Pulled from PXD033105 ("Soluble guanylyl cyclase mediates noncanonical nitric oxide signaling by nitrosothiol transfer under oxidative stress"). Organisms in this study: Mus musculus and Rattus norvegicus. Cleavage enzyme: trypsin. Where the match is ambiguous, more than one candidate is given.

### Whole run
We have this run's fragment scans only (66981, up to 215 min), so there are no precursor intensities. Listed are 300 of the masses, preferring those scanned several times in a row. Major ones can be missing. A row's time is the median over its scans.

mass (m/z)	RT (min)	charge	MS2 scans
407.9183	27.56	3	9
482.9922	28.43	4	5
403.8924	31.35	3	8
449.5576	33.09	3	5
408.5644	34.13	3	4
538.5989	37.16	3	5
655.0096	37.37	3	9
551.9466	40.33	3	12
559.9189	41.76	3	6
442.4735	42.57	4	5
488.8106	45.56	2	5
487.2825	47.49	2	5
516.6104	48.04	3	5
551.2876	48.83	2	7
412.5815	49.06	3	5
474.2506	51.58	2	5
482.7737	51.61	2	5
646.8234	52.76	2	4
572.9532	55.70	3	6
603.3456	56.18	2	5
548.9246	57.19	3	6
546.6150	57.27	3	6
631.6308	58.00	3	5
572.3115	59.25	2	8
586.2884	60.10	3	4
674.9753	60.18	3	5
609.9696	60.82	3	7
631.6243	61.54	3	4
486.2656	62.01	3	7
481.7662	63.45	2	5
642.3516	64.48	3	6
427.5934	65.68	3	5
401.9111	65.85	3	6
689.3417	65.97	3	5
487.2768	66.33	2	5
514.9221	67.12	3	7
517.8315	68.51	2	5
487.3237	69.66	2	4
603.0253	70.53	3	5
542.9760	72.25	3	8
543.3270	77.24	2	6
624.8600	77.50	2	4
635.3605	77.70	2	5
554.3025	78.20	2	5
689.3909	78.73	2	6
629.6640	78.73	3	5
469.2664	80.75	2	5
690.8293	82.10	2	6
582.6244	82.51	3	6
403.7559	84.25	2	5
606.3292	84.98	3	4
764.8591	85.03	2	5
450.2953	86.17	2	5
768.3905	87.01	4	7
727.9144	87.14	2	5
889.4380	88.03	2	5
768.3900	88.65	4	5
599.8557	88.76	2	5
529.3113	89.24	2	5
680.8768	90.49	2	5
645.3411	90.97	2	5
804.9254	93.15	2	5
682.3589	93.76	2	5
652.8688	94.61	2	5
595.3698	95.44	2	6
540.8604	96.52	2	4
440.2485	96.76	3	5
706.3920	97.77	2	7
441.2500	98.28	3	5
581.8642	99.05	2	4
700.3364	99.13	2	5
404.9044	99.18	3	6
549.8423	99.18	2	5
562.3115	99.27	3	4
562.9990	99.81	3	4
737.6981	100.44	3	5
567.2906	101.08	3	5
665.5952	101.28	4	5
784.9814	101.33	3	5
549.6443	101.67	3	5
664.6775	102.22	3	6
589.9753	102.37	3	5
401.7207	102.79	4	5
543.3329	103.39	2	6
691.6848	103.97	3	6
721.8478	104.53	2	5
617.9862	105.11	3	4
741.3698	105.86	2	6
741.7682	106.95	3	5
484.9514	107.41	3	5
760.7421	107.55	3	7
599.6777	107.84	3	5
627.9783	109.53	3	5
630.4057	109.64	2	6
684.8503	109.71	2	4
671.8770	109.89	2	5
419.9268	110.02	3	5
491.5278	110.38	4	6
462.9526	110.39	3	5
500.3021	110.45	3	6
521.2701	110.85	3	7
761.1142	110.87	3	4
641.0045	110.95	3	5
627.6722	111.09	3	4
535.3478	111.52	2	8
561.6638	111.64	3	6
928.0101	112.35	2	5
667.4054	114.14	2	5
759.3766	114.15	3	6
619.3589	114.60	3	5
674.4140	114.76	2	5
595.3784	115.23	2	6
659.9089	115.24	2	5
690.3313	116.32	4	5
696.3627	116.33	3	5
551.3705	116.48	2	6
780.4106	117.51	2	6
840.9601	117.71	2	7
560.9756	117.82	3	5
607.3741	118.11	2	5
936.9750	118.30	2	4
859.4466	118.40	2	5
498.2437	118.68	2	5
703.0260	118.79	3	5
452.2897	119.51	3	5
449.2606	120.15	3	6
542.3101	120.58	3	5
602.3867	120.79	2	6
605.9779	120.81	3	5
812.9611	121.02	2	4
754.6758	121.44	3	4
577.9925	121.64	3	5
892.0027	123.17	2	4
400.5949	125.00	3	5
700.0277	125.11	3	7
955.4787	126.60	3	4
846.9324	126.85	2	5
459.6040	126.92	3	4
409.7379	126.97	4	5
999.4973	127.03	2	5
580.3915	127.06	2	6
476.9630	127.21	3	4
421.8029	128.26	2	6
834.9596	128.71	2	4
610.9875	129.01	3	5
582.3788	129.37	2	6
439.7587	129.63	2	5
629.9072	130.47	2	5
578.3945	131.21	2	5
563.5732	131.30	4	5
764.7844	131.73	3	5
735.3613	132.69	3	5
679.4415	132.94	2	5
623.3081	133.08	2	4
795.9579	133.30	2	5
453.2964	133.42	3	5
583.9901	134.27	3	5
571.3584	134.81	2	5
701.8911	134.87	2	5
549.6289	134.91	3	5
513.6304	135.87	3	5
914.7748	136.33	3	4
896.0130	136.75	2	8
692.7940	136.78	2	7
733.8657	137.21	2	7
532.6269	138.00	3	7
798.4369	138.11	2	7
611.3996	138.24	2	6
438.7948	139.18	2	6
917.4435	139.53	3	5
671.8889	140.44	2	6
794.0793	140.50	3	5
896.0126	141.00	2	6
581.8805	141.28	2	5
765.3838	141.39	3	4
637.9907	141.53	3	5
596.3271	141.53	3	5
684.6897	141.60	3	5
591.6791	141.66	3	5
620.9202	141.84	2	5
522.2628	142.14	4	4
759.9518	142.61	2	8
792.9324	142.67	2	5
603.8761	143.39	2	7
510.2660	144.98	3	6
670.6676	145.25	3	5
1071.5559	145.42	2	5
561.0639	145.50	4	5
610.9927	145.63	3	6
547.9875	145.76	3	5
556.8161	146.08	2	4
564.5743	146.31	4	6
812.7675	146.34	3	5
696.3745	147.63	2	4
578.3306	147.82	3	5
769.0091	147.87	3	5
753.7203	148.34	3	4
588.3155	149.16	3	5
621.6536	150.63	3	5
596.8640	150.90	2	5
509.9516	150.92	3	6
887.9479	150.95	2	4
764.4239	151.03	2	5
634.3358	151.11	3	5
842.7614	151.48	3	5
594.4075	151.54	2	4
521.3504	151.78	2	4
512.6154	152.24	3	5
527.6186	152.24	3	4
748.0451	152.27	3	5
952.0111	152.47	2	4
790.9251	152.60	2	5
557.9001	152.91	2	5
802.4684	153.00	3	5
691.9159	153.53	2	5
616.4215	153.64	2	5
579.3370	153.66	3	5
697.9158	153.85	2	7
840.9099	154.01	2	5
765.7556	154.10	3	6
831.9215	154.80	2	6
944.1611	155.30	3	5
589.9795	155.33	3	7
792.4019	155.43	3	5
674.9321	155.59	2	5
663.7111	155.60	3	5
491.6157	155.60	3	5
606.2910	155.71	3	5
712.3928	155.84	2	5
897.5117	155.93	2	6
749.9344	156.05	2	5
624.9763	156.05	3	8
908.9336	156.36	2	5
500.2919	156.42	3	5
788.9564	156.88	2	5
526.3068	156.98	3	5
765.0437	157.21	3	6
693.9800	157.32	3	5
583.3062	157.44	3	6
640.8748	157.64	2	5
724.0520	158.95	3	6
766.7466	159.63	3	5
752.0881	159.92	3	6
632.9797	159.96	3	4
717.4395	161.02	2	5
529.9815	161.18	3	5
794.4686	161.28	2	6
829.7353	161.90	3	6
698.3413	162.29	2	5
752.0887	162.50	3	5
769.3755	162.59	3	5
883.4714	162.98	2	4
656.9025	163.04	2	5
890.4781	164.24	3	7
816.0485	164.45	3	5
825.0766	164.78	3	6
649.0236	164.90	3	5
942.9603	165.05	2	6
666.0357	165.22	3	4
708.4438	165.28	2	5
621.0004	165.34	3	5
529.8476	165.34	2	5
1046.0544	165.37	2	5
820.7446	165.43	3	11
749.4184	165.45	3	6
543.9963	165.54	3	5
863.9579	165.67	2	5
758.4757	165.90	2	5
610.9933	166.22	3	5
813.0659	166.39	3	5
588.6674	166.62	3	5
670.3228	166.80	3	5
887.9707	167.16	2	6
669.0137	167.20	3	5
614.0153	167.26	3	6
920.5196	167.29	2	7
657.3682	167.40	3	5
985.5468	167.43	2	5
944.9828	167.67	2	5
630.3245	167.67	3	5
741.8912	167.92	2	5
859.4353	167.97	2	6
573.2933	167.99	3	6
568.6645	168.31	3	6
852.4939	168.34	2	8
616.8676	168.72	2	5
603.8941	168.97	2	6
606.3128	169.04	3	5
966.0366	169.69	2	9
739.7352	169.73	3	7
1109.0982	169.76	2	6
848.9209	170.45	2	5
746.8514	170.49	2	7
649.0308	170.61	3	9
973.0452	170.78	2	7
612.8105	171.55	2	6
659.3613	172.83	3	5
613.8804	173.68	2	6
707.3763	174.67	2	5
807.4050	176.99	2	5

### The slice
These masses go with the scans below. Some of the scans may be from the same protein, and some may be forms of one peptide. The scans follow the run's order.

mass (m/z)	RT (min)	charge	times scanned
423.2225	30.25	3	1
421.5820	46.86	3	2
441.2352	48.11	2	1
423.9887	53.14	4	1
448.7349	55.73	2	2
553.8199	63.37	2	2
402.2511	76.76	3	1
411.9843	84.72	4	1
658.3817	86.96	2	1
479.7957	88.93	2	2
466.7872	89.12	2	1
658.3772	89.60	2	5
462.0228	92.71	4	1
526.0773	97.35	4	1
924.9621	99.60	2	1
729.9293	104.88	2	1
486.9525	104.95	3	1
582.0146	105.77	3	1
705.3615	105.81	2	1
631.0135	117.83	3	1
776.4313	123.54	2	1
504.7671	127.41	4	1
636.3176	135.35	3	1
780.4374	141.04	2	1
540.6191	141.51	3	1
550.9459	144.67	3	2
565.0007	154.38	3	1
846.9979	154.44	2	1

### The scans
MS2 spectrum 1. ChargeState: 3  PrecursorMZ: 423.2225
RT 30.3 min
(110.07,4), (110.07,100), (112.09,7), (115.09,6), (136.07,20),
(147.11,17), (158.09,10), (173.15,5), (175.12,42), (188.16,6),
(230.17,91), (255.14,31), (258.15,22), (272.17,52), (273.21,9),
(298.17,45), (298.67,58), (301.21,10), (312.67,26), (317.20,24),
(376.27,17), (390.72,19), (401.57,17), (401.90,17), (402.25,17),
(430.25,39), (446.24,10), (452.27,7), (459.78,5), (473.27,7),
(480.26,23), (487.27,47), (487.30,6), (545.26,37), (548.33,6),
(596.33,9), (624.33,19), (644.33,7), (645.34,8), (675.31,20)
Annotation: 175.12 (y1), 272.17 (y2), 545.26 (y5), 644.33 (y6), 301.21 (b1), 430.25 (b2), 487.27 (b3), 624.33 (b4), 312.67 (b4²⁺), 158.09 (y1-NH3), 255.14 (y2-NH3), 273.21 (a1), 402.25 (a2), 596.33 (a4), 110.07 (H immonium), 112.09 (R-NH3 immonium), 230.17 (whole tag)
What it could be:
1. (tmt)-AEGHVGSEPR [high, 99%]
From: KAT8 regulatory NSL complex subunit 3 (Kansl3, Q3KR73, Rattus norvegicus)

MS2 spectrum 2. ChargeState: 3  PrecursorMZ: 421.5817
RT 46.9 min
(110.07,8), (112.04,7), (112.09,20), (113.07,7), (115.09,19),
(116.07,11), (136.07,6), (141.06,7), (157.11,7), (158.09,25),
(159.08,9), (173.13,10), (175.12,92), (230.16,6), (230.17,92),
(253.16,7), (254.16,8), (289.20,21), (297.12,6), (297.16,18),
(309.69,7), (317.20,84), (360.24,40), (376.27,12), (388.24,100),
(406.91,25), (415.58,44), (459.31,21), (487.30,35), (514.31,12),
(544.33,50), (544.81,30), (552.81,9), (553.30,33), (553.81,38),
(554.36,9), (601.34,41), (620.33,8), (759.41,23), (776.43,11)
Annotation: 175.12 (y1), 309.69 (y5²⁺), 776.43 (y7), 317.20 (b1), 388.24 (b2), 487.30 (b3), 544.33 (b4), 544.81 (b9²⁺), 157.11 (y1-H2O), 158.09 (y1-NH3), 514.31 (y4-NH3), 601.34 (y5-NH3), 759.41 (y7-NH3), 289.20 (a1), 360.24 (a2), 459.31 (a3), 415.58 (precursor-H2O³⁺), 141.06 (int GT-H2O), 159.08 (int GT), 112.09 (R-NH3 immonium), 230.17 (whole tag)
What it could be:
1. (tmt)-SAVGTSSLRR [high, 99%]
From: Porphobilinogen deaminase (Hmbs, P19356, Rattus norvegicus)

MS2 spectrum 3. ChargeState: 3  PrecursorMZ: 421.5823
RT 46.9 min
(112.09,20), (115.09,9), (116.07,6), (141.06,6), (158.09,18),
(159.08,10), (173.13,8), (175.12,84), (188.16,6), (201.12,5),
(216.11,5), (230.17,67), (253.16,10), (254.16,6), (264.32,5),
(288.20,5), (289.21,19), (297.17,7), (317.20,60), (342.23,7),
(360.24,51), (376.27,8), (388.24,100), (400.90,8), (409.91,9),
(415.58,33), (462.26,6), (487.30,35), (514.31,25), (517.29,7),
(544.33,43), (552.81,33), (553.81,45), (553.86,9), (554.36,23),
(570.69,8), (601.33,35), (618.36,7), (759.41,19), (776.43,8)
Same precursor as scan 2 and at about the same time. The peaks in common include that scan's b1, b2, b3, b4, y1 and y7.
Annotation: 175.12 (y1), 618.36 (y5), 776.43 (y7), 317.20 (b1), 388.24 (b2), 487.30 (b3), 544.33 (b4), 158.09 (y1-NH3), 514.31 (y4-NH3), 601.33 (y5-NH3), 759.41 (y7-NH3), 289.21 (a1), 360.24 (a2), 415.58 (precursor-H2O³⁺), 141.06 (int GT-H2O), 159.08 (int GT), 173.13 (int SL-CO), 201.12 (int SL), 112.09 (R-NH3 immonium), 230.17 (whole tag)
What it could be:
1. (tmt)-SAVGTSSLRR [high, 99%]
From: Porphobilinogen deaminase (Hmbs, P19356, Rattus norvegicus)

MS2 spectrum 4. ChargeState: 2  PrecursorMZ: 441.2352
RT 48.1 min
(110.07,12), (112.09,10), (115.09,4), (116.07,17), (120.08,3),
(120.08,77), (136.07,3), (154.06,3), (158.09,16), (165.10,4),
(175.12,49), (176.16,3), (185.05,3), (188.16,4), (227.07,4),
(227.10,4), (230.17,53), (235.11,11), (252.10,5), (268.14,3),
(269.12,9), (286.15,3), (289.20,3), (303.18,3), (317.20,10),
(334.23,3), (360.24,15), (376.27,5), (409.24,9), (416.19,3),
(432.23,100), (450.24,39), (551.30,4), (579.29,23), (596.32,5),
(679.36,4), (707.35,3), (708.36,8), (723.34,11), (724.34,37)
Annotation: no assignments
What it could be: unidentified

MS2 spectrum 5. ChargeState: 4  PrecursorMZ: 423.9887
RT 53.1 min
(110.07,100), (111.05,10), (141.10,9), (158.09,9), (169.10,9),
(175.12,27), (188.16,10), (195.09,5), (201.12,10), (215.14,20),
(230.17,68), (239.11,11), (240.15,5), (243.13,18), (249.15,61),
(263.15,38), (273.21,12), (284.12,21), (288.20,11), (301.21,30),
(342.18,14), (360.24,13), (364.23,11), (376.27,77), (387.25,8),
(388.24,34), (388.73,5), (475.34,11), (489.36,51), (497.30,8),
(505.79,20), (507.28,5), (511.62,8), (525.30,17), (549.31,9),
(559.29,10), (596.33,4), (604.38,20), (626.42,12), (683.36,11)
Annotation: 376.27 (y1), 489.36 (y2), 626.42 (y3), 364.23 (y4²⁺), 505.79 (y7²⁺), 549.31 (y8²⁺), 301.21 (b1), 388.24 (b2), 525.30 (b3), 263.15 (b3²⁺), 596.33 (b4), 683.36 (b5), 342.18 (b5²⁺), 507.28 (b3-H2O), 273.21 (a1), 360.24 (a2), 497.30 (a3), 141.10 (int PA-CO), 169.10 (int PA), 239.11 (int TH), 284.12 (int PAD), 110.07 (H immonium), 230.17 (whole tag)
What it could be:
1. (tmt)-ASHASPADTHLK(tmt) [high, 99%]
From: Homer protein homolog 2 (Homer2, O88801, Rattus norvegicus)

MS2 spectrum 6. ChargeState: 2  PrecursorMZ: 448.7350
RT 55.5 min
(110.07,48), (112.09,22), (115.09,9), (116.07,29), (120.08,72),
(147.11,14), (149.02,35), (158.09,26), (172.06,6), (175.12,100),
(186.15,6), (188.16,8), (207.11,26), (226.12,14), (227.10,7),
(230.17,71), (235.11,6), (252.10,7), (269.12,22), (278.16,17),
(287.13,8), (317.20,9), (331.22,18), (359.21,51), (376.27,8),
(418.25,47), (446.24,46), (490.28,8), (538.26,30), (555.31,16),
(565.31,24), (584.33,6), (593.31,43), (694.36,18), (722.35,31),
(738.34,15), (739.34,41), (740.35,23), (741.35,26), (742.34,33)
Annotation: no assignments
What it could be: not identified

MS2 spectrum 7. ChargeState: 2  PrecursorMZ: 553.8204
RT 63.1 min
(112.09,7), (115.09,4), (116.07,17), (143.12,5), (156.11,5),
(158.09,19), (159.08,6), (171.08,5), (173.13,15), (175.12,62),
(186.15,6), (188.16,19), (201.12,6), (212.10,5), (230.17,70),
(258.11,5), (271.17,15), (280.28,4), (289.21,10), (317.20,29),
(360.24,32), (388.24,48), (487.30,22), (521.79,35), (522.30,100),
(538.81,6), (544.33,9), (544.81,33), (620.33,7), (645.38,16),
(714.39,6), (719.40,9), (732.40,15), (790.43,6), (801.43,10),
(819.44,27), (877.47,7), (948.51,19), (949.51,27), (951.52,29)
Against scan 2, the neutral mass is about 156.10 Da lighter. The peaks in common include that scan's b1, b2, b3, b4 and y1. Shifted by that mass: that scan's y7 to 620.33 (y6 here).
Annotation: 175.12 (y1), 620.33 (y6), 719.40 (y7), 790.43 (y8), 317.20 (b1), 388.24 (b2), 487.30 (b3), 544.33 (b4), 645.38 (b5), 732.40 (b6), 819.44 (b7), 158.09 (y1-NH3), 271.17 (y2-NH3), 714.39 (b6-H2O), 801.43 (b7-H2O), 289.21 (a1), 360.24 (a2), 544.81 (precursor-H2O²⁺), 159.08 (int GT), 173.13 (int SL-CO), 201.12 (int SL), 112.09 (R-NH3 immonium), 230.17 (whole tag)
What it could be:
1. (tmt)-SAVGTSSLR [high, 99%]
From: Porphobilinogen deaminase (Hmbs, P19356, Rattus norvegicus)

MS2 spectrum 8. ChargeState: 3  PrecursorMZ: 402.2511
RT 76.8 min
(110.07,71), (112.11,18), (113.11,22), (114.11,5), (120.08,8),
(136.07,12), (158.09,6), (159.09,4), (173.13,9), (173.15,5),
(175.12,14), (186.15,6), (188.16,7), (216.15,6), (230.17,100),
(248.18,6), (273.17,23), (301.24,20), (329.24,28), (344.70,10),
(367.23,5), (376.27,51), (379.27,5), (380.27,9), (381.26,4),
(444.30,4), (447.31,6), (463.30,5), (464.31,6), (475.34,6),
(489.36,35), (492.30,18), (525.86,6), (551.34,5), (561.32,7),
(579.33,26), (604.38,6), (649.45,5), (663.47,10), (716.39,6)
Annotation: no assignments
What it could be: unknown

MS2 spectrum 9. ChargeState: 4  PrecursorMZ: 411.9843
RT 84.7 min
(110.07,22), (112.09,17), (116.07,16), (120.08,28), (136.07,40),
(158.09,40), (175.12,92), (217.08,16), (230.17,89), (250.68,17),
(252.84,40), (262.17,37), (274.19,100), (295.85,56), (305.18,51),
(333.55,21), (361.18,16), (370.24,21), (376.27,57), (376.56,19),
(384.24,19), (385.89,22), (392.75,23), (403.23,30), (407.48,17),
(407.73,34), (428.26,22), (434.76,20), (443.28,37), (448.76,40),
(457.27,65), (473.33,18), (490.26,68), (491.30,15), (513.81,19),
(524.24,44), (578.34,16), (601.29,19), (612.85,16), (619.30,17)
Annotation: 175.12 (y1), 274.19 (y2), 403.23 (y3), 490.26 (y4), 619.30 (y5), 392.75 (b4²⁺), 262.17 (b4³⁺), 457.27 (b5²⁺), 305.18 (b5³⁺), 513.81 (b6²⁺), 578.34 (b7²⁺), 385.89 (b7³⁺), 158.09 (y1-NH3), 601.29 (y5-H2O), 384.24 (b4-NH3²⁺), 448.76 (b5-NH3²⁺), 612.85 (b8-H2O²⁺), 407.48 (precursor-H2O⁴⁺), 407.73 (precursor-NH3⁴⁺), 217.08 (int ES), 112.09 (R-NH3 immonium), 230.17 (whole tag)
What it could be:
1. (tmt)-RRIEELESEVR [high, 99%]
From: Homer protein homolog 2 (Homer2, O88801, Rattus norvegicus)

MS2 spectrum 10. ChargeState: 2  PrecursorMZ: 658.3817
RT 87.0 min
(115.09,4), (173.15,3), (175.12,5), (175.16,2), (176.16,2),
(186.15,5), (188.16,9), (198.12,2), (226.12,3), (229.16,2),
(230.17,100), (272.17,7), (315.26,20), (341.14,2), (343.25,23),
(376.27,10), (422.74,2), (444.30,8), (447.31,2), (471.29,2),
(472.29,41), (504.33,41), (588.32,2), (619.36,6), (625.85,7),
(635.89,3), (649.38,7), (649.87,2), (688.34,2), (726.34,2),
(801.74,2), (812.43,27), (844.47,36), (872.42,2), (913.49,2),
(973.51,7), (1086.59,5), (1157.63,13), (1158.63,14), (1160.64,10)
Annotation: 376.27 (y1), 447.31 (y2), 504.33 (y3), 619.36 (y4), 844.47 (y6), 422.74 (y6²⁺), 973.51 (y7), 343.25 (b1), 472.29 (b2), 812.43 (b5), 315.26 (a1), 444.30 (a2), 649.38 (precursor-H2O²⁺), 649.87 (precursor-NH3²⁺), 198.12 (int PQ-CO), 226.12 (int PQ), 341.14 (int PQD), 230.17 (whole tag)
What it could be:
1. (tmt)-LEPQDGAK(tmt) [high, 99%]
From: Endoplasmic reticulum metallopeptidase 1 (Ermp1, Q6UPR8, Rattus norvegicus)

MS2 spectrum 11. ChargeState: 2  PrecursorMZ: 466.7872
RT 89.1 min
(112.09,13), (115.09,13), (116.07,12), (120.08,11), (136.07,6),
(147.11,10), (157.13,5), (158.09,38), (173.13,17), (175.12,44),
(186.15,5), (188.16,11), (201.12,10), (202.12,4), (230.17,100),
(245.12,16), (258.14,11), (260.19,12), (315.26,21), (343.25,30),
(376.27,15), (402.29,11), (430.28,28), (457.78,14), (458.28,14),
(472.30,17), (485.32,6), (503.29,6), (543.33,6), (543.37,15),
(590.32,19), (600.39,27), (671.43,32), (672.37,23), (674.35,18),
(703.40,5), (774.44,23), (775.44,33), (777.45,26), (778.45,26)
Annotation: 175.12 (y1), 503.29 (y5), 590.32 (y6), 343.25 (b1), 430.28 (b2), 543.37 (b3), 600.39 (b4), 671.43 (b5), 158.09 (y1-NH3), 245.12 (y2-NH3), 315.26 (a1), 402.29 (a2), 457.78 (precursor-H2O²⁺), 173.13 (int SL-CO), 201.12 (int SL), 258.14 (int SLG), 112.09 (R-NH3 immonium), 230.17 (whole tag), 458.28 (precursor-H2O²⁺ M+1)
What it could be:
1. (tmt)-LSLGASR [high, 98%]
From: Metastasis associated 1 (Mta1, A0A8I5XZU2, Rattus norvegicus) (or a close relative)

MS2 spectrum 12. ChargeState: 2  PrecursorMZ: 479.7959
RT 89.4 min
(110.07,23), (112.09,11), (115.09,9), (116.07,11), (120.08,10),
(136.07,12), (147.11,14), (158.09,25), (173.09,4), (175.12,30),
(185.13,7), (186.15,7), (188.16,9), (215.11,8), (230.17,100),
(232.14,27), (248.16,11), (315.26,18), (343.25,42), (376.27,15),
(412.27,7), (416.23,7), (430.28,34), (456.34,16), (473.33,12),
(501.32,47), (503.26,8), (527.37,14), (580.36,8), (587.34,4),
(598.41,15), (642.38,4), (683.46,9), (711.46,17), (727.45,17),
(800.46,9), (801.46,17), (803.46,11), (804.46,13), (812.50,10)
Annotation: 175.12 (y1), 232.14 (y2), 503.26 (y5), 343.25 (b1), 456.34 (b2), 527.37 (b3), 598.41 (b4), 727.45 (b5), 158.09 (y1-NH3), 215.11 (y2-NH3), 315.26 (a1), 112.09 (R-NH3 immonium), 230.17 (whole tag)
What it could be:
1. (tmt)-LLAAEGR [high, 99%]
From: Caspase recruitment domain-containing protein 9 (Card9, Q9EPY0, Rattus norvegicus)

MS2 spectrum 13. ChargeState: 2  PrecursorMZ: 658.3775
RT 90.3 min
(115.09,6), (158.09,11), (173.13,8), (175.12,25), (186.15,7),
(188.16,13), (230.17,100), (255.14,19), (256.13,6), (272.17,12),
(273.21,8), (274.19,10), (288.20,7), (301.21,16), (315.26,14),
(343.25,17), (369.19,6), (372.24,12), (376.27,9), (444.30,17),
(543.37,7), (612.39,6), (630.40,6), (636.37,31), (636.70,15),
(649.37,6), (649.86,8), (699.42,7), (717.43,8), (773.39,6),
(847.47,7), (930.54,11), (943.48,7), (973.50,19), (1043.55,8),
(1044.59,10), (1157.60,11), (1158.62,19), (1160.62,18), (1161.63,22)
Annotation: 175.12 (y1), 272.17 (y2), 773.39 (y7), 973.50 (y9), 343.25 (b1), 444.30 (b2), 543.37 (b3), 630.40 (b4), 717.43 (b5), 930.54 (b7), 1044.59 (b8), 158.09 (y1-NH3), 255.14 (y2-NH3), 369.19 (y3-NH3), 612.39 (b4-H2O), 699.42 (b5-H2O), 315.26 (a1), 649.37 (precursor-H2O²⁺), 649.86 (precursor-NH3²⁺), 230.17 (whole tag)
What it could be:
1. (tmt)-LTVSSVNNPR [high, 99%]
From: Protein PAT1 homolog 1 (Patl1, B5DF93, Rattus norvegicus)

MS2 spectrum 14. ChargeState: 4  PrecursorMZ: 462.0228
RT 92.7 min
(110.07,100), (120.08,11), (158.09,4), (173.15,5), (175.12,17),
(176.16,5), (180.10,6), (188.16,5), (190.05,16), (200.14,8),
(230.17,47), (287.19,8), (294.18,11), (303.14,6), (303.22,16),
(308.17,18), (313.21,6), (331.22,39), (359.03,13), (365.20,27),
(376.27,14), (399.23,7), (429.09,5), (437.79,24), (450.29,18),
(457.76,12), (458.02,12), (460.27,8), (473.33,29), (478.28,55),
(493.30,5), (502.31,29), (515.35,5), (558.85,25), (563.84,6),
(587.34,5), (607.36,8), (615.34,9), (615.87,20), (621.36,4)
Annotation: 175.12 (y1), 437.79 (y6²⁺), 502.31 (y7²⁺), 558.85 (y8²⁺), 615.87 (y9²⁺), 331.22 (b1), 478.28 (b2), 615.34 (b3), 308.17 (b3²⁺), 365.20 (b4²⁺), 158.09 (y1-NH3), 515.35 (y2-NH3), 493.30 (y7-H2O²⁺), 607.36 (y9-NH3²⁺), 460.27 (b2-H2O), 303.22 (a1), 450.29 (a2), 587.34 (a3), 457.76 (precursor-NH3⁴⁺), 110.07 (H immonium), 120.08 (F immonium), 230.17 (whole tag), 458.02 (precursor-NH3⁴⁺ M+1)
What it could be:
1. (tmt)-TFHNLEGSVVK(tmt)R [high, 99%]
From: Endoplasmic reticulum metallopeptidase 1 (Ermp1, Q6UPR8, Rattus norvegicus)

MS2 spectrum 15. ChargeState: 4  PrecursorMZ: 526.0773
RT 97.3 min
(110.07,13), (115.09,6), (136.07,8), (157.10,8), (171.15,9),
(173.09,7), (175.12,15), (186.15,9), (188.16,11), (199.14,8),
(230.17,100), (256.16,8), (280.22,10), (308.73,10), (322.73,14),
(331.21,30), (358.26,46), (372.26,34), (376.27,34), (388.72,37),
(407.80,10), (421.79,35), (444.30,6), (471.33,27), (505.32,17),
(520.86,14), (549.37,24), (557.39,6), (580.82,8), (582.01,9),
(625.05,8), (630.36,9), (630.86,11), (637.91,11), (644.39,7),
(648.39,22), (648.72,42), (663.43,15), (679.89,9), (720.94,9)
Annotation: 376.27 (y1), 505.32 (y2), 331.21 (y3²⁺), 388.72 (y4²⁺), 580.82 (y8²⁺), 630.36 (y9²⁺), 679.89 (y10²⁺), 322.73 (b2²⁺), 372.26 (b3²⁺), 421.79 (b4²⁺), 471.33 (b5²⁺), 520.86 (b6²⁺), 549.37 (b7²⁺), 663.43 (b9²⁺), 720.94 (b10²⁺), 358.26 (y1-H2O), 644.39 (y3-NH3), 157.10 (int GV), 171.15 (int VV-CO), 199.14 (int VV), 256.16 (int GVV), 230.17 (whole tag), 630.86 (y9²⁺ M+1)
What it could be:
1. (tmt)-K(tmt)GVVVVGVEDREK(tmt) [high, 99%]
From: Translational activator of cytochrome c oxidase 1 (Taco1, B2RYT9, Rattus norvegicus)

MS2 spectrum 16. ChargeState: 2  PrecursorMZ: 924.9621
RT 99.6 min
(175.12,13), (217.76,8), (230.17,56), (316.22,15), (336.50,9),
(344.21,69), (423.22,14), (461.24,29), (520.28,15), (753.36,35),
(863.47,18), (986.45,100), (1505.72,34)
Annotation: 175.12 (y1), 461.24 (y4), 986.45 (y9), 1505.72 (y14), 753.36 (y14²⁺), 344.21 (b1), 863.47 (b6), 316.22 (a1), 423.22 (int PPLD), 520.28 (int PPPLD), 230.17 (whole tag)
What it could be:
1. (tmt)-NPPPLDPSEPDNTAR [fairly high, 90%]
From: Lipoyl synthase, mitochondrial (Lias, Q5XIH4, Rattus norvegicus)

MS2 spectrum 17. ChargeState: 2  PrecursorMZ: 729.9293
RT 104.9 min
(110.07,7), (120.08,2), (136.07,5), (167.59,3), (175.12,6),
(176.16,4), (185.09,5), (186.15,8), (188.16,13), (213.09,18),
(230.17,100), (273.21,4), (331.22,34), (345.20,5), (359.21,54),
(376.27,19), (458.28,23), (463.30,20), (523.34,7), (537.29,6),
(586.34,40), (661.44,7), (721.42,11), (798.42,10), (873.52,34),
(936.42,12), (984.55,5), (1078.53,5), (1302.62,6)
Annotation: 376.27 (y1), 463.30 (y2), 661.44 (y4), 873.52 (y6), 359.21 (b1), 458.28 (b2), 586.34 (b3), 798.42 (b5), 984.55 (y7-NH3), 331.22 (a1), 721.42 (precursor-NH3²⁺), 185.09 (int PD-CO), 213.09 (int PD), 230.17 (whole tag)
What it could be:
1. (tmt)-EVQPDVVSK(tmt) [high, 99%]
From: Lipoyl synthase, mitochondrial (Lias, Q5XIH4, Rattus norvegicus)

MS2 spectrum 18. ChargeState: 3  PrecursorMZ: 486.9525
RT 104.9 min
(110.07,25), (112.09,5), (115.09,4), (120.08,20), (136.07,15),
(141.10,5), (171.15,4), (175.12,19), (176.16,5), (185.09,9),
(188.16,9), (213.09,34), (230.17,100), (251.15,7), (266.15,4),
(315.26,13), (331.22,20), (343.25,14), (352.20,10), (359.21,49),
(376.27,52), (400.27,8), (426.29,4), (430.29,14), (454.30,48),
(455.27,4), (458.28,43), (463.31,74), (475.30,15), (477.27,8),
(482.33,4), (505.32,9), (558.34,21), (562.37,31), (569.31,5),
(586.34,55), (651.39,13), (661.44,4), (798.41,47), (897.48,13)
The same neutral mass as scan 17, at another charge and at about the same time. The peaks in common include that scan's b1, b2, b3, b5, y1, y2 and y4.
Annotation: 376.27 (y1), 463.31 (y2), 562.37 (y3), 661.44 (y4), 359.21 (b1), 458.28 (b2), 586.34 (b3), 798.41 (b5), 897.48 (b6), 569.31 (b3-NH3), 331.22 (a1), 430.29 (a2), 558.34 (a3), 185.09 (int PD-CO), 213.09 (int PD), 230.17 (whole tag)
What it could be:
1. (tmt)-EVQPDVVSK(tmt) [high, 99%]
From: Lipoyl synthase, mitochondrial (Lias, Q5XIH4, Rattus norvegicus)

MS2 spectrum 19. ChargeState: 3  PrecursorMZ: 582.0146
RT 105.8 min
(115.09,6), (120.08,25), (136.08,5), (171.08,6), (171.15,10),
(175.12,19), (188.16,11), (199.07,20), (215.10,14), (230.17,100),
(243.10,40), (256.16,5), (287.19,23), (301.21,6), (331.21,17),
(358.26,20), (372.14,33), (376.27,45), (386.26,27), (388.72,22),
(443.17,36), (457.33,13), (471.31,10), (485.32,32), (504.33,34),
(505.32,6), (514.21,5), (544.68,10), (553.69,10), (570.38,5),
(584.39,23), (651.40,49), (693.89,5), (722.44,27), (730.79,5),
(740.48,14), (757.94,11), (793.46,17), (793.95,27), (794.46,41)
Against scan 15, this peptide measures about 357.26 Da lighter. Shared peaks include that scan's y1, y2, y3²⁺ and y4²⁺.
Annotation: 376.27 (y1), 505.32 (y2), 331.21 (y3²⁺), 388.72 (y4²⁺), 287.19 (b1), 386.26 (b2), 485.32 (b3), 584.39 (b4), 740.48 (b6), 358.26 (a2), 457.33 (a3), 256.16 (int VVG), 230.17 (whole tag)
What it could be:
1. (tmt)-GVVVVGVEDREK(tmt) [high, 99%]
From: Translational activator of cytochrome c oxidase 1 (Taco1, B2RYT9, Rattus norvegicus)

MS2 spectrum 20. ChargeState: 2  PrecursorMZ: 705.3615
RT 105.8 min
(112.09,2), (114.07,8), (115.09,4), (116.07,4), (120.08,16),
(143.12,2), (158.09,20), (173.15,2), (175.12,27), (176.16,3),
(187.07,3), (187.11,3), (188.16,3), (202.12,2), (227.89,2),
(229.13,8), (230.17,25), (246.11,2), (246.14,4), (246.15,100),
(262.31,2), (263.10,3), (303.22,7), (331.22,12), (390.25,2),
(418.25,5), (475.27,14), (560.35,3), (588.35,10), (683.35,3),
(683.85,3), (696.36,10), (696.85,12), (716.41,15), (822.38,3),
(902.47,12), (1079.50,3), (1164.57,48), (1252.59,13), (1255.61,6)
Annotation: 175.12 (y1), 246.15 (y2), 1079.50 (y10), 331.22 (b1), 418.25 (b2), 475.27 (b3), 588.35 (b4), 716.41 (b5), 902.47 (b7), 1164.57 (b9), 158.09 (y1-NH3), 229.13 (y2-NH3), 303.22 (a1), 390.25 (a2), 560.35 (a4), 696.36 (precursor-H2O²⁺), 696.85 (precursor-NH3²⁺), 187.07 (int GE), 263.10 (int FD), 112.09 (R-NH3 immonium), 120.08 (F immonium), 230.17 (whole tag)
What it could be:
1. (tmt)-TSGLQGEFDAR [high, 99%]
From: Endoplasmic reticulum metallopeptidase 1 (Ermp1, Q6UPR8, Rattus norvegicus)

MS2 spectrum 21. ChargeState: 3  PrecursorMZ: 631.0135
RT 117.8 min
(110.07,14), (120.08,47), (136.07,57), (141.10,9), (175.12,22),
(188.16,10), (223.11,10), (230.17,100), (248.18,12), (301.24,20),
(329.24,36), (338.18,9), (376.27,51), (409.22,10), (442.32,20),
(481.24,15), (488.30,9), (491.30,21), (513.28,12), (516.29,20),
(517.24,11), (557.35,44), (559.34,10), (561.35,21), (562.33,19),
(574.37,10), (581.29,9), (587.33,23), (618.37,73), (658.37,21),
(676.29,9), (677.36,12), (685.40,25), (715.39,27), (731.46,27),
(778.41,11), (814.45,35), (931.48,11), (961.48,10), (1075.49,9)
Annotation: 376.27 (y1), 561.35 (y3), 618.37 (y4), 731.46 (y5), 329.24 (b1), 442.32 (b2), 557.35 (b3), 685.40 (b4), 814.45 (b5), 961.48 (b6), 301.24 (a1), 230.17 (whole tag)
What it could be:
1. (tmt)-VIDQEM(ox)QAIGGQK(tmt) [high, 99%]
From: Probable proline--tRNA ligase, mitochondrial (Pars2, Q5M7W7, Rattus norvegicus)

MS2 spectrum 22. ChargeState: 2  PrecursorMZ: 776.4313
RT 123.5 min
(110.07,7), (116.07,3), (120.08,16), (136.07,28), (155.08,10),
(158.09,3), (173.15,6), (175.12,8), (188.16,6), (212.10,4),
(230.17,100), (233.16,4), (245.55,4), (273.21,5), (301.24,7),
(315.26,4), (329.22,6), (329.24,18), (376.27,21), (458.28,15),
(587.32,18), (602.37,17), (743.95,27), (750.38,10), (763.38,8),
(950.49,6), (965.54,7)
Annotation: 376.27 (y1), 602.37 (y3), 965.54 (y6), 329.24 (b1), 458.28 (b2), 587.32 (b3), 750.38 (b4), 950.49 (b6), 301.24 (a1), 136.07 (Y immonium), 230.17 (whole tag)
What it could be:
1. (tmt)-VEEYVTPEK(tmt) [high, 99%]
From: Lipoyl synthase, mitochondrial (Lias, Q5XIH4, Rattus norvegicus)

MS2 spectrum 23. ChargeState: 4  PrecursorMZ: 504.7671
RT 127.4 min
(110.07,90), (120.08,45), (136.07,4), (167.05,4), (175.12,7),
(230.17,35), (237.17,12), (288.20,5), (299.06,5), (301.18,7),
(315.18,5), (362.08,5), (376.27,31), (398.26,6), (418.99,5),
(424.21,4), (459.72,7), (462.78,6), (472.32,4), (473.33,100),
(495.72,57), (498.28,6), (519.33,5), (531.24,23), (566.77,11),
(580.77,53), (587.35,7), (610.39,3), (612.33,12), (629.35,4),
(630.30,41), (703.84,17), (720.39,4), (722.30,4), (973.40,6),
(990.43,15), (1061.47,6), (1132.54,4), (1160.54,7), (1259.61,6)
Annotation: 376.27 (y1), 473.33 (y2), 237.17 (y2²⁺), 610.39 (y3), 629.35 (b3), 315.18 (b3²⁺), 990.43 (b6), 495.72 (b6²⁺), 1061.47 (b7), 531.24 (b7²⁺), 1160.54 (b8), 580.77 (b8²⁺), 1259.61 (b9), 630.30 (b9²⁺), 703.84 (b10²⁺), 498.28 (b2-NH3), 612.33 (b3-NH3), 973.40 (b6-NH3), 1132.54 (a8), 362.08 (int PC(mmts)D), 110.07 (H immonium), 120.08 (F immonium), 230.17 (whole tag)
What it could be:
1. (tmt)-RENPC(mmts)DAVVFHPK(tmt) [high, 99%]
From: Porphobilinogen deaminase (Hmbs, P19356, Rattus norvegicus)

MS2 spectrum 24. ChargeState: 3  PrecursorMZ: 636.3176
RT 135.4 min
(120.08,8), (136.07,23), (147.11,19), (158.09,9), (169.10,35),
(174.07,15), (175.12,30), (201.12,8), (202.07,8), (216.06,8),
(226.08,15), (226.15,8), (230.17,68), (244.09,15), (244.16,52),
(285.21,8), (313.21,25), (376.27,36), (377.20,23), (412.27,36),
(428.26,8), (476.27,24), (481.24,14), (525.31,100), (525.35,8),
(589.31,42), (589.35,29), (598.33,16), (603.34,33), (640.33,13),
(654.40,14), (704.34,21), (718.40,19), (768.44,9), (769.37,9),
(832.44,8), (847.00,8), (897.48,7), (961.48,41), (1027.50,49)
Annotation: 175.12 (y1), 589.31 (y5), 704.34 (y6), 377.20 (b1), 476.27 (b2), 589.35 (b3), 718.40 (b4), 832.44 (b5), 961.48 (b6), 158.09 (y1-NH3), 428.26 (y4-CH4SO), 525.31 (y5-CH4SO), 640.33 (y6-CH4SO), 769.37 (y7-CH4SO), 412.27 (b2-CH4SO), 525.35 (b3-CH4SO), 654.40 (b4-CH4SO), 768.44 (b5-CH4SO), 897.48 (b6-CH4SO), 230.17 (whole tag)
What it could be:
1. (tmt)-M(ox)VIENELEDPAVM(ox)R [high, 99%]
From: Protein PAT1 homolog 1 (Patl1, B5DF93, Rattus norvegicus)

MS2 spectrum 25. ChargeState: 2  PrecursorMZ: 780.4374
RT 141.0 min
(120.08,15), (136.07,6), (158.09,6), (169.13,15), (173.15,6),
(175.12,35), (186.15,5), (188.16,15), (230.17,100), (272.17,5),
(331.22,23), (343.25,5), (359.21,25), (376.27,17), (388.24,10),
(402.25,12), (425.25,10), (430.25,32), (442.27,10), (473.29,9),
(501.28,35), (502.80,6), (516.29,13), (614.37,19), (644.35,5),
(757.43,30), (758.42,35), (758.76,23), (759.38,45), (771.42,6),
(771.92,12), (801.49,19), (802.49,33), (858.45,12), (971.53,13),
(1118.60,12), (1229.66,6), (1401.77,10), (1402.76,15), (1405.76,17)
Annotation: 175.12 (y1), 442.27 (y4), 801.49 (y7), 1229.66 (y11), 331.22 (b1), 388.24 (b2), 516.29 (b3), 644.35 (b4), 759.38 (b5), 858.45 (b6), 971.53 (b7), 1118.60 (b8), 158.09 (y1-NH3), 425.25 (y4-NH3), 771.42 (precursor-H2O²⁺), 771.92 (precursor-NH3²⁺), 120.08 (F immonium), 230.17 (whole tag)
What it could be:
1. (tmt)-TGQQDVLFPVAR [high, 99%]
From: Alanine--tRNA ligase, mitochondrial (Aars2, D3ZX08, Rattus norvegicus)

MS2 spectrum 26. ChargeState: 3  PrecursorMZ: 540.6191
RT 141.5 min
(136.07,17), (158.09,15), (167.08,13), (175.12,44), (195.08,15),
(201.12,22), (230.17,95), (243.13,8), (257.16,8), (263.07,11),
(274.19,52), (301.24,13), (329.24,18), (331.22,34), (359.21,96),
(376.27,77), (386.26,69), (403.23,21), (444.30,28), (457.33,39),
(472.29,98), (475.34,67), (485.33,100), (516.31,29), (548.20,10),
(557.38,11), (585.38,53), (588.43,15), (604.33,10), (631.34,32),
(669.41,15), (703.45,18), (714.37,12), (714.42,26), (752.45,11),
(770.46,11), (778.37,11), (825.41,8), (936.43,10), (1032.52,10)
Annotation: 175.12 (y1), 274.19 (y2), 403.23 (y3), 516.31 (y4), 631.34 (y5), 778.37 (y6), 359.21 (b1), 472.29 (b2), 585.38 (b3), 714.42 (b4), 158.09 (y1-NH3), 257.16 (y2-NH3), 714.37 (y6-CH4SO), 331.22 (a1), 444.30 (a2), 557.38 (a3), 243.13 (int LE), 263.07 (int M(ox)D), 230.17 (whole tag)
What it could be:
1. (tmt)-ELLEQM(ox)DLEVR [high, 99%]
From: Vesicle transport through interaction with t-SNAREs homolog 1A (Vti1a, Q9JI51, Rattus norvegicus)

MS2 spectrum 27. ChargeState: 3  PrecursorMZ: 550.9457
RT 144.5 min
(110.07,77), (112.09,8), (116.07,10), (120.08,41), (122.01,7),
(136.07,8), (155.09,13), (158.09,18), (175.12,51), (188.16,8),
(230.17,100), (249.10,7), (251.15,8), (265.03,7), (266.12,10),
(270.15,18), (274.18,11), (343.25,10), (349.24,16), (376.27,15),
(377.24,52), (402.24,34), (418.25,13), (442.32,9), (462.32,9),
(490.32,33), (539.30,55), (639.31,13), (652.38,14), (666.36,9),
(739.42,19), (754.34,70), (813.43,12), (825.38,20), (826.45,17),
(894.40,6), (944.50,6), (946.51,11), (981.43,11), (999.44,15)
Annotation: 175.12 (y1), 274.18 (y2), 402.24 (y3), 539.30 (y4), 270.15 (y4²⁺), 652.38 (y5), 739.42 (y6), 826.45 (y7), 377.24 (b1), 490.32 (b2), 639.31 (b3), 754.34 (b4), 825.38 (b5), 999.44 (b7), 158.09 (y1-NH3), 894.40 (b6-H2O), 981.43 (b7-H2O), 349.24 (a1), 462.32 (a2), 251.15 (int LH), 265.03 (int C(mmts)D), 266.12 (int HQ), 110.07 (H immonium), 112.09 (R-NH3 immonium), 120.08 (F immonium), 230.17 (whole tag)
What it could be:
1. (tmt)-FIC(mmts)DASSLHQVR [high, 99%]
From: Translational activator of cytochrome c oxidase 1 (Taco1, B2RYT9, Rattus norvegicus)

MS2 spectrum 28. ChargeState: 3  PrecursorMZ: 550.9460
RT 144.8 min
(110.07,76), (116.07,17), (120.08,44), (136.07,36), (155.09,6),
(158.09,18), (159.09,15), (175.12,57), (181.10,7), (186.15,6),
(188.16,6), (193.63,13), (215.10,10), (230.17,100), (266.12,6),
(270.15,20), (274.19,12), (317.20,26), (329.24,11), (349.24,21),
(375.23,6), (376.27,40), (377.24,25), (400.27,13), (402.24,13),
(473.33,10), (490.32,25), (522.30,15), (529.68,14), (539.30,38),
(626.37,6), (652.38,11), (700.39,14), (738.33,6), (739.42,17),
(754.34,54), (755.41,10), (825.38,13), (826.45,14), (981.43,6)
Same precursor as scan 27 and at about the same time. Shared peaks include that scan's y1, y2, y3, y4, y4²⁺, y5, y6 and y7.
Annotation: 175.12 (y1), 274.19 (y2), 402.24 (y3), 539.30 (y4), 270.15 (y4²⁺), 652.38 (y5), 739.42 (y6), 826.45 (y7), 377.24 (b1), 490.32 (b2), 754.34 (b4), 825.38 (b5), 158.09 (y1-NH3), 981.43 (b7-H2O), 349.24 (a1), 266.12 (int HQ), 110.07 (H immonium), 120.08 (F immonium), 230.17 (whole tag)
What it could be:
1. (tmt)-FIC(mmts)DASSLHQVR [high, 99%]
From: Translational activator of cytochrome c oxidase 1 (Taco1, B2RYT9, Rattus norvegicus)

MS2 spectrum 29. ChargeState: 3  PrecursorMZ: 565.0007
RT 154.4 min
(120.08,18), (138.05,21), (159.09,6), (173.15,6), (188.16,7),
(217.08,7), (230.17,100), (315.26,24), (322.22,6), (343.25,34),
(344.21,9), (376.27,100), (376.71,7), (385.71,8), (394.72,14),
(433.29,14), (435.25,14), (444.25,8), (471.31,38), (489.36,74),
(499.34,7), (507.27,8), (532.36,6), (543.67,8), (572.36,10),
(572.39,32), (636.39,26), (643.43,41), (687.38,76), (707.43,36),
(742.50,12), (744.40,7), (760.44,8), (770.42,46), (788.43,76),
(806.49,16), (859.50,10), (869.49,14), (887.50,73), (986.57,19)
Annotation: 376.27 (y1), 489.36 (y2), 636.39 (y3), 707.43 (y4), 806.49 (y5), 343.25 (b1), 471.31 (b2), 572.36 (b3), 687.38 (b4), 788.43 (b5), 887.50 (b6), 986.57 (b7), 572.39 (y3-CH4SO), 643.43 (y4-CH4SO), 742.50 (y5-CH4SO), 770.42 (b5-H2O), 869.49 (b6-H2O), 315.26 (a1), 760.44 (a5), 859.50 (a6), 543.67 (precursor-CH4SO³⁺), 217.08 (int TD), 230.17 (whole tag)
What it could be:
1. (tmt)-IQTDTVVAM(ox)LK(tmt) [high, 99%]
From: Porphobilinogen deaminase (Hmbs, P19356, Rattus norvegicus)

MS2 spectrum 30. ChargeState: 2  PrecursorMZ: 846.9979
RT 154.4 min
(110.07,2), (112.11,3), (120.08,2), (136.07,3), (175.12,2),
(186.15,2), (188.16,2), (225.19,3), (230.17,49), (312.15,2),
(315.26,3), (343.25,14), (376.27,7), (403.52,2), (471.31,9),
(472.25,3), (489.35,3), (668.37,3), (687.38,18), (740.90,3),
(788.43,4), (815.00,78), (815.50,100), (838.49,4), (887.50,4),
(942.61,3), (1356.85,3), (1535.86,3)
The same neutral mass as scan 29, at another charge and at about the same time. Shared peaks include scan 29's b1, b2, b4, b5, b6, y1 and y2.
Annotation: 376.27 (y1), 489.35 (y2), 343.25 (b1), 471.31 (b2), 687.38 (b4), 788.43 (b5), 887.50 (b6), 942.61 (y7-CH4SO), 315.26 (a1), 815.00 (precursor-CH4SO²⁺), 230.17 (whole tag), 815.50 (precursor-CH4SO²⁺ M+1)
What it could be:
1. (tmt)-IQTDTVVAM(ox)LK(tmt) [high, 99%]
From: Porphobilinogen deaminase (Hmbs, P19356, Rattus norvegicus)

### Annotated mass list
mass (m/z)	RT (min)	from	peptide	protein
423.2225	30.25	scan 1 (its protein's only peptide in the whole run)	(tmt)-AEGHVGSEPR	Kansl3 (rests on one peptide)
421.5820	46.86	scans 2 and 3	(tmt)-SAVGTSSLRR	Hmbs
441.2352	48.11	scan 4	not assigned	-
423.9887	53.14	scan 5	(tmt)-ASHASPADTHLK(tmt)	Homer2
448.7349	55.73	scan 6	not assigned	-
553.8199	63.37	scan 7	(tmt)-SAVGTSSLR	Hmbs
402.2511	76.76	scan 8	not assigned	-
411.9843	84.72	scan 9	(tmt)-RRIEELESEVR	Homer2
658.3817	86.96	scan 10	(tmt)-LEPQDGAK(tmt)	Ermp1
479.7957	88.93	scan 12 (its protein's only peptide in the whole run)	(tmt)-LLAAEGR	Card9 (rests on one peptide)
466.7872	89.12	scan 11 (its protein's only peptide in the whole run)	(tmt)-LSLGASR	Mta1 (or a close relative) (rests on one peptide)
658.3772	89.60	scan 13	(tmt)-LTVSSVNNPR	Patl1
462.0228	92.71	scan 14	(tmt)-TFHNLEGSVVK(tmt)R	Ermp1
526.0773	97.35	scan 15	(tmt)-K(tmt)GVVVVGVEDREK(tmt)	Taco1
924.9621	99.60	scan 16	(tmt)-NPPPLDPSEPDNTAR	Lias
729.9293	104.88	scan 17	(tmt)-EVQPDVVSK(tmt)	Lias
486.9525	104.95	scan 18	(tmt)-EVQPDVVSK(tmt)	Lias
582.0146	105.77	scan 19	(tmt)-GVVVVGVEDREK(tmt)	Taco1
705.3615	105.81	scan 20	(tmt)-TSGLQGEFDAR	Ermp1
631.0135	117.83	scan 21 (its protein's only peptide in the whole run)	(tmt)-VIDQEM(ox)QAIGGQK(tmt)	Pars2 (rests on one peptide)
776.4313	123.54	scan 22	(tmt)-VEEYVTPEK(tmt)	Lias
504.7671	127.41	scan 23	(tmt)-RENPC(mmts)DAVVFHPK(tmt)	Hmbs
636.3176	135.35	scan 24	(tmt)-M(ox)VIENELEDPAVM(ox)R	Patl1
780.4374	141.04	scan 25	(tmt)-TGQQDVLFPVAR	Aars2
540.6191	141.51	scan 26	(tmt)-ELLEQM(ox)DLEVR	Vti1a
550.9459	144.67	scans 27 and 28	(tmt)-FIC(mmts)DASSLHQVR	Taco1
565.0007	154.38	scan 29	(tmt)-IQTDTVVAM(ox)LK(tmt)	Hmbs
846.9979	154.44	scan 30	(tmt)-IQTDTVVAM(ox)LK(tmt)	Hmbs

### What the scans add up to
- Scans 2, 3, 7, 23, 29 and 30: 4 peptides of Porphobilinogen deaminase (Hmbs, P19356, Rattus norvegicus). These scans cover residues 33-43, 116-128 and 141-150 of its 361 residues.
- Scans 5 and 9: 2 peptides of Homer protein homolog 2 (Homer2, O88801, Rattus norvegicus). These scans cover residues 152-163 and 251-261 of its 354 residues.
- Scans 10, 14 and 20: 3 peptides of Endoplasmic reticulum metallopeptidase 1 (Ermp1, Q6UPR8, Rattus norvegicus). These scans cover residues 94-104, 184-191 and 688-699 of its 898 residues.
- Scans 13 and 24: 2 peptides of Protein PAT1 homolog 1 (Patl1, B5DF93, Rattus norvegicus). These scans cover residues 93-106 and 485-494 of its 770 residues.
- Scans 15, 19, 27 and 28: 3 peptides of Translational activator of cytochrome c oxidase 1 (Taco1, B2RYT9, Rattus norvegicus). These scans cover residues 183-195 and 230-241 of its 295 residues.
- Scans 16, 17, 18 and 22: 3 peptides of Lipoyl synthase, mitochondrial (Lias, Q5XIH4, Rattus norvegicus). These scans cover residues 150-164, 266-274 and 318-326 of its 373 residues.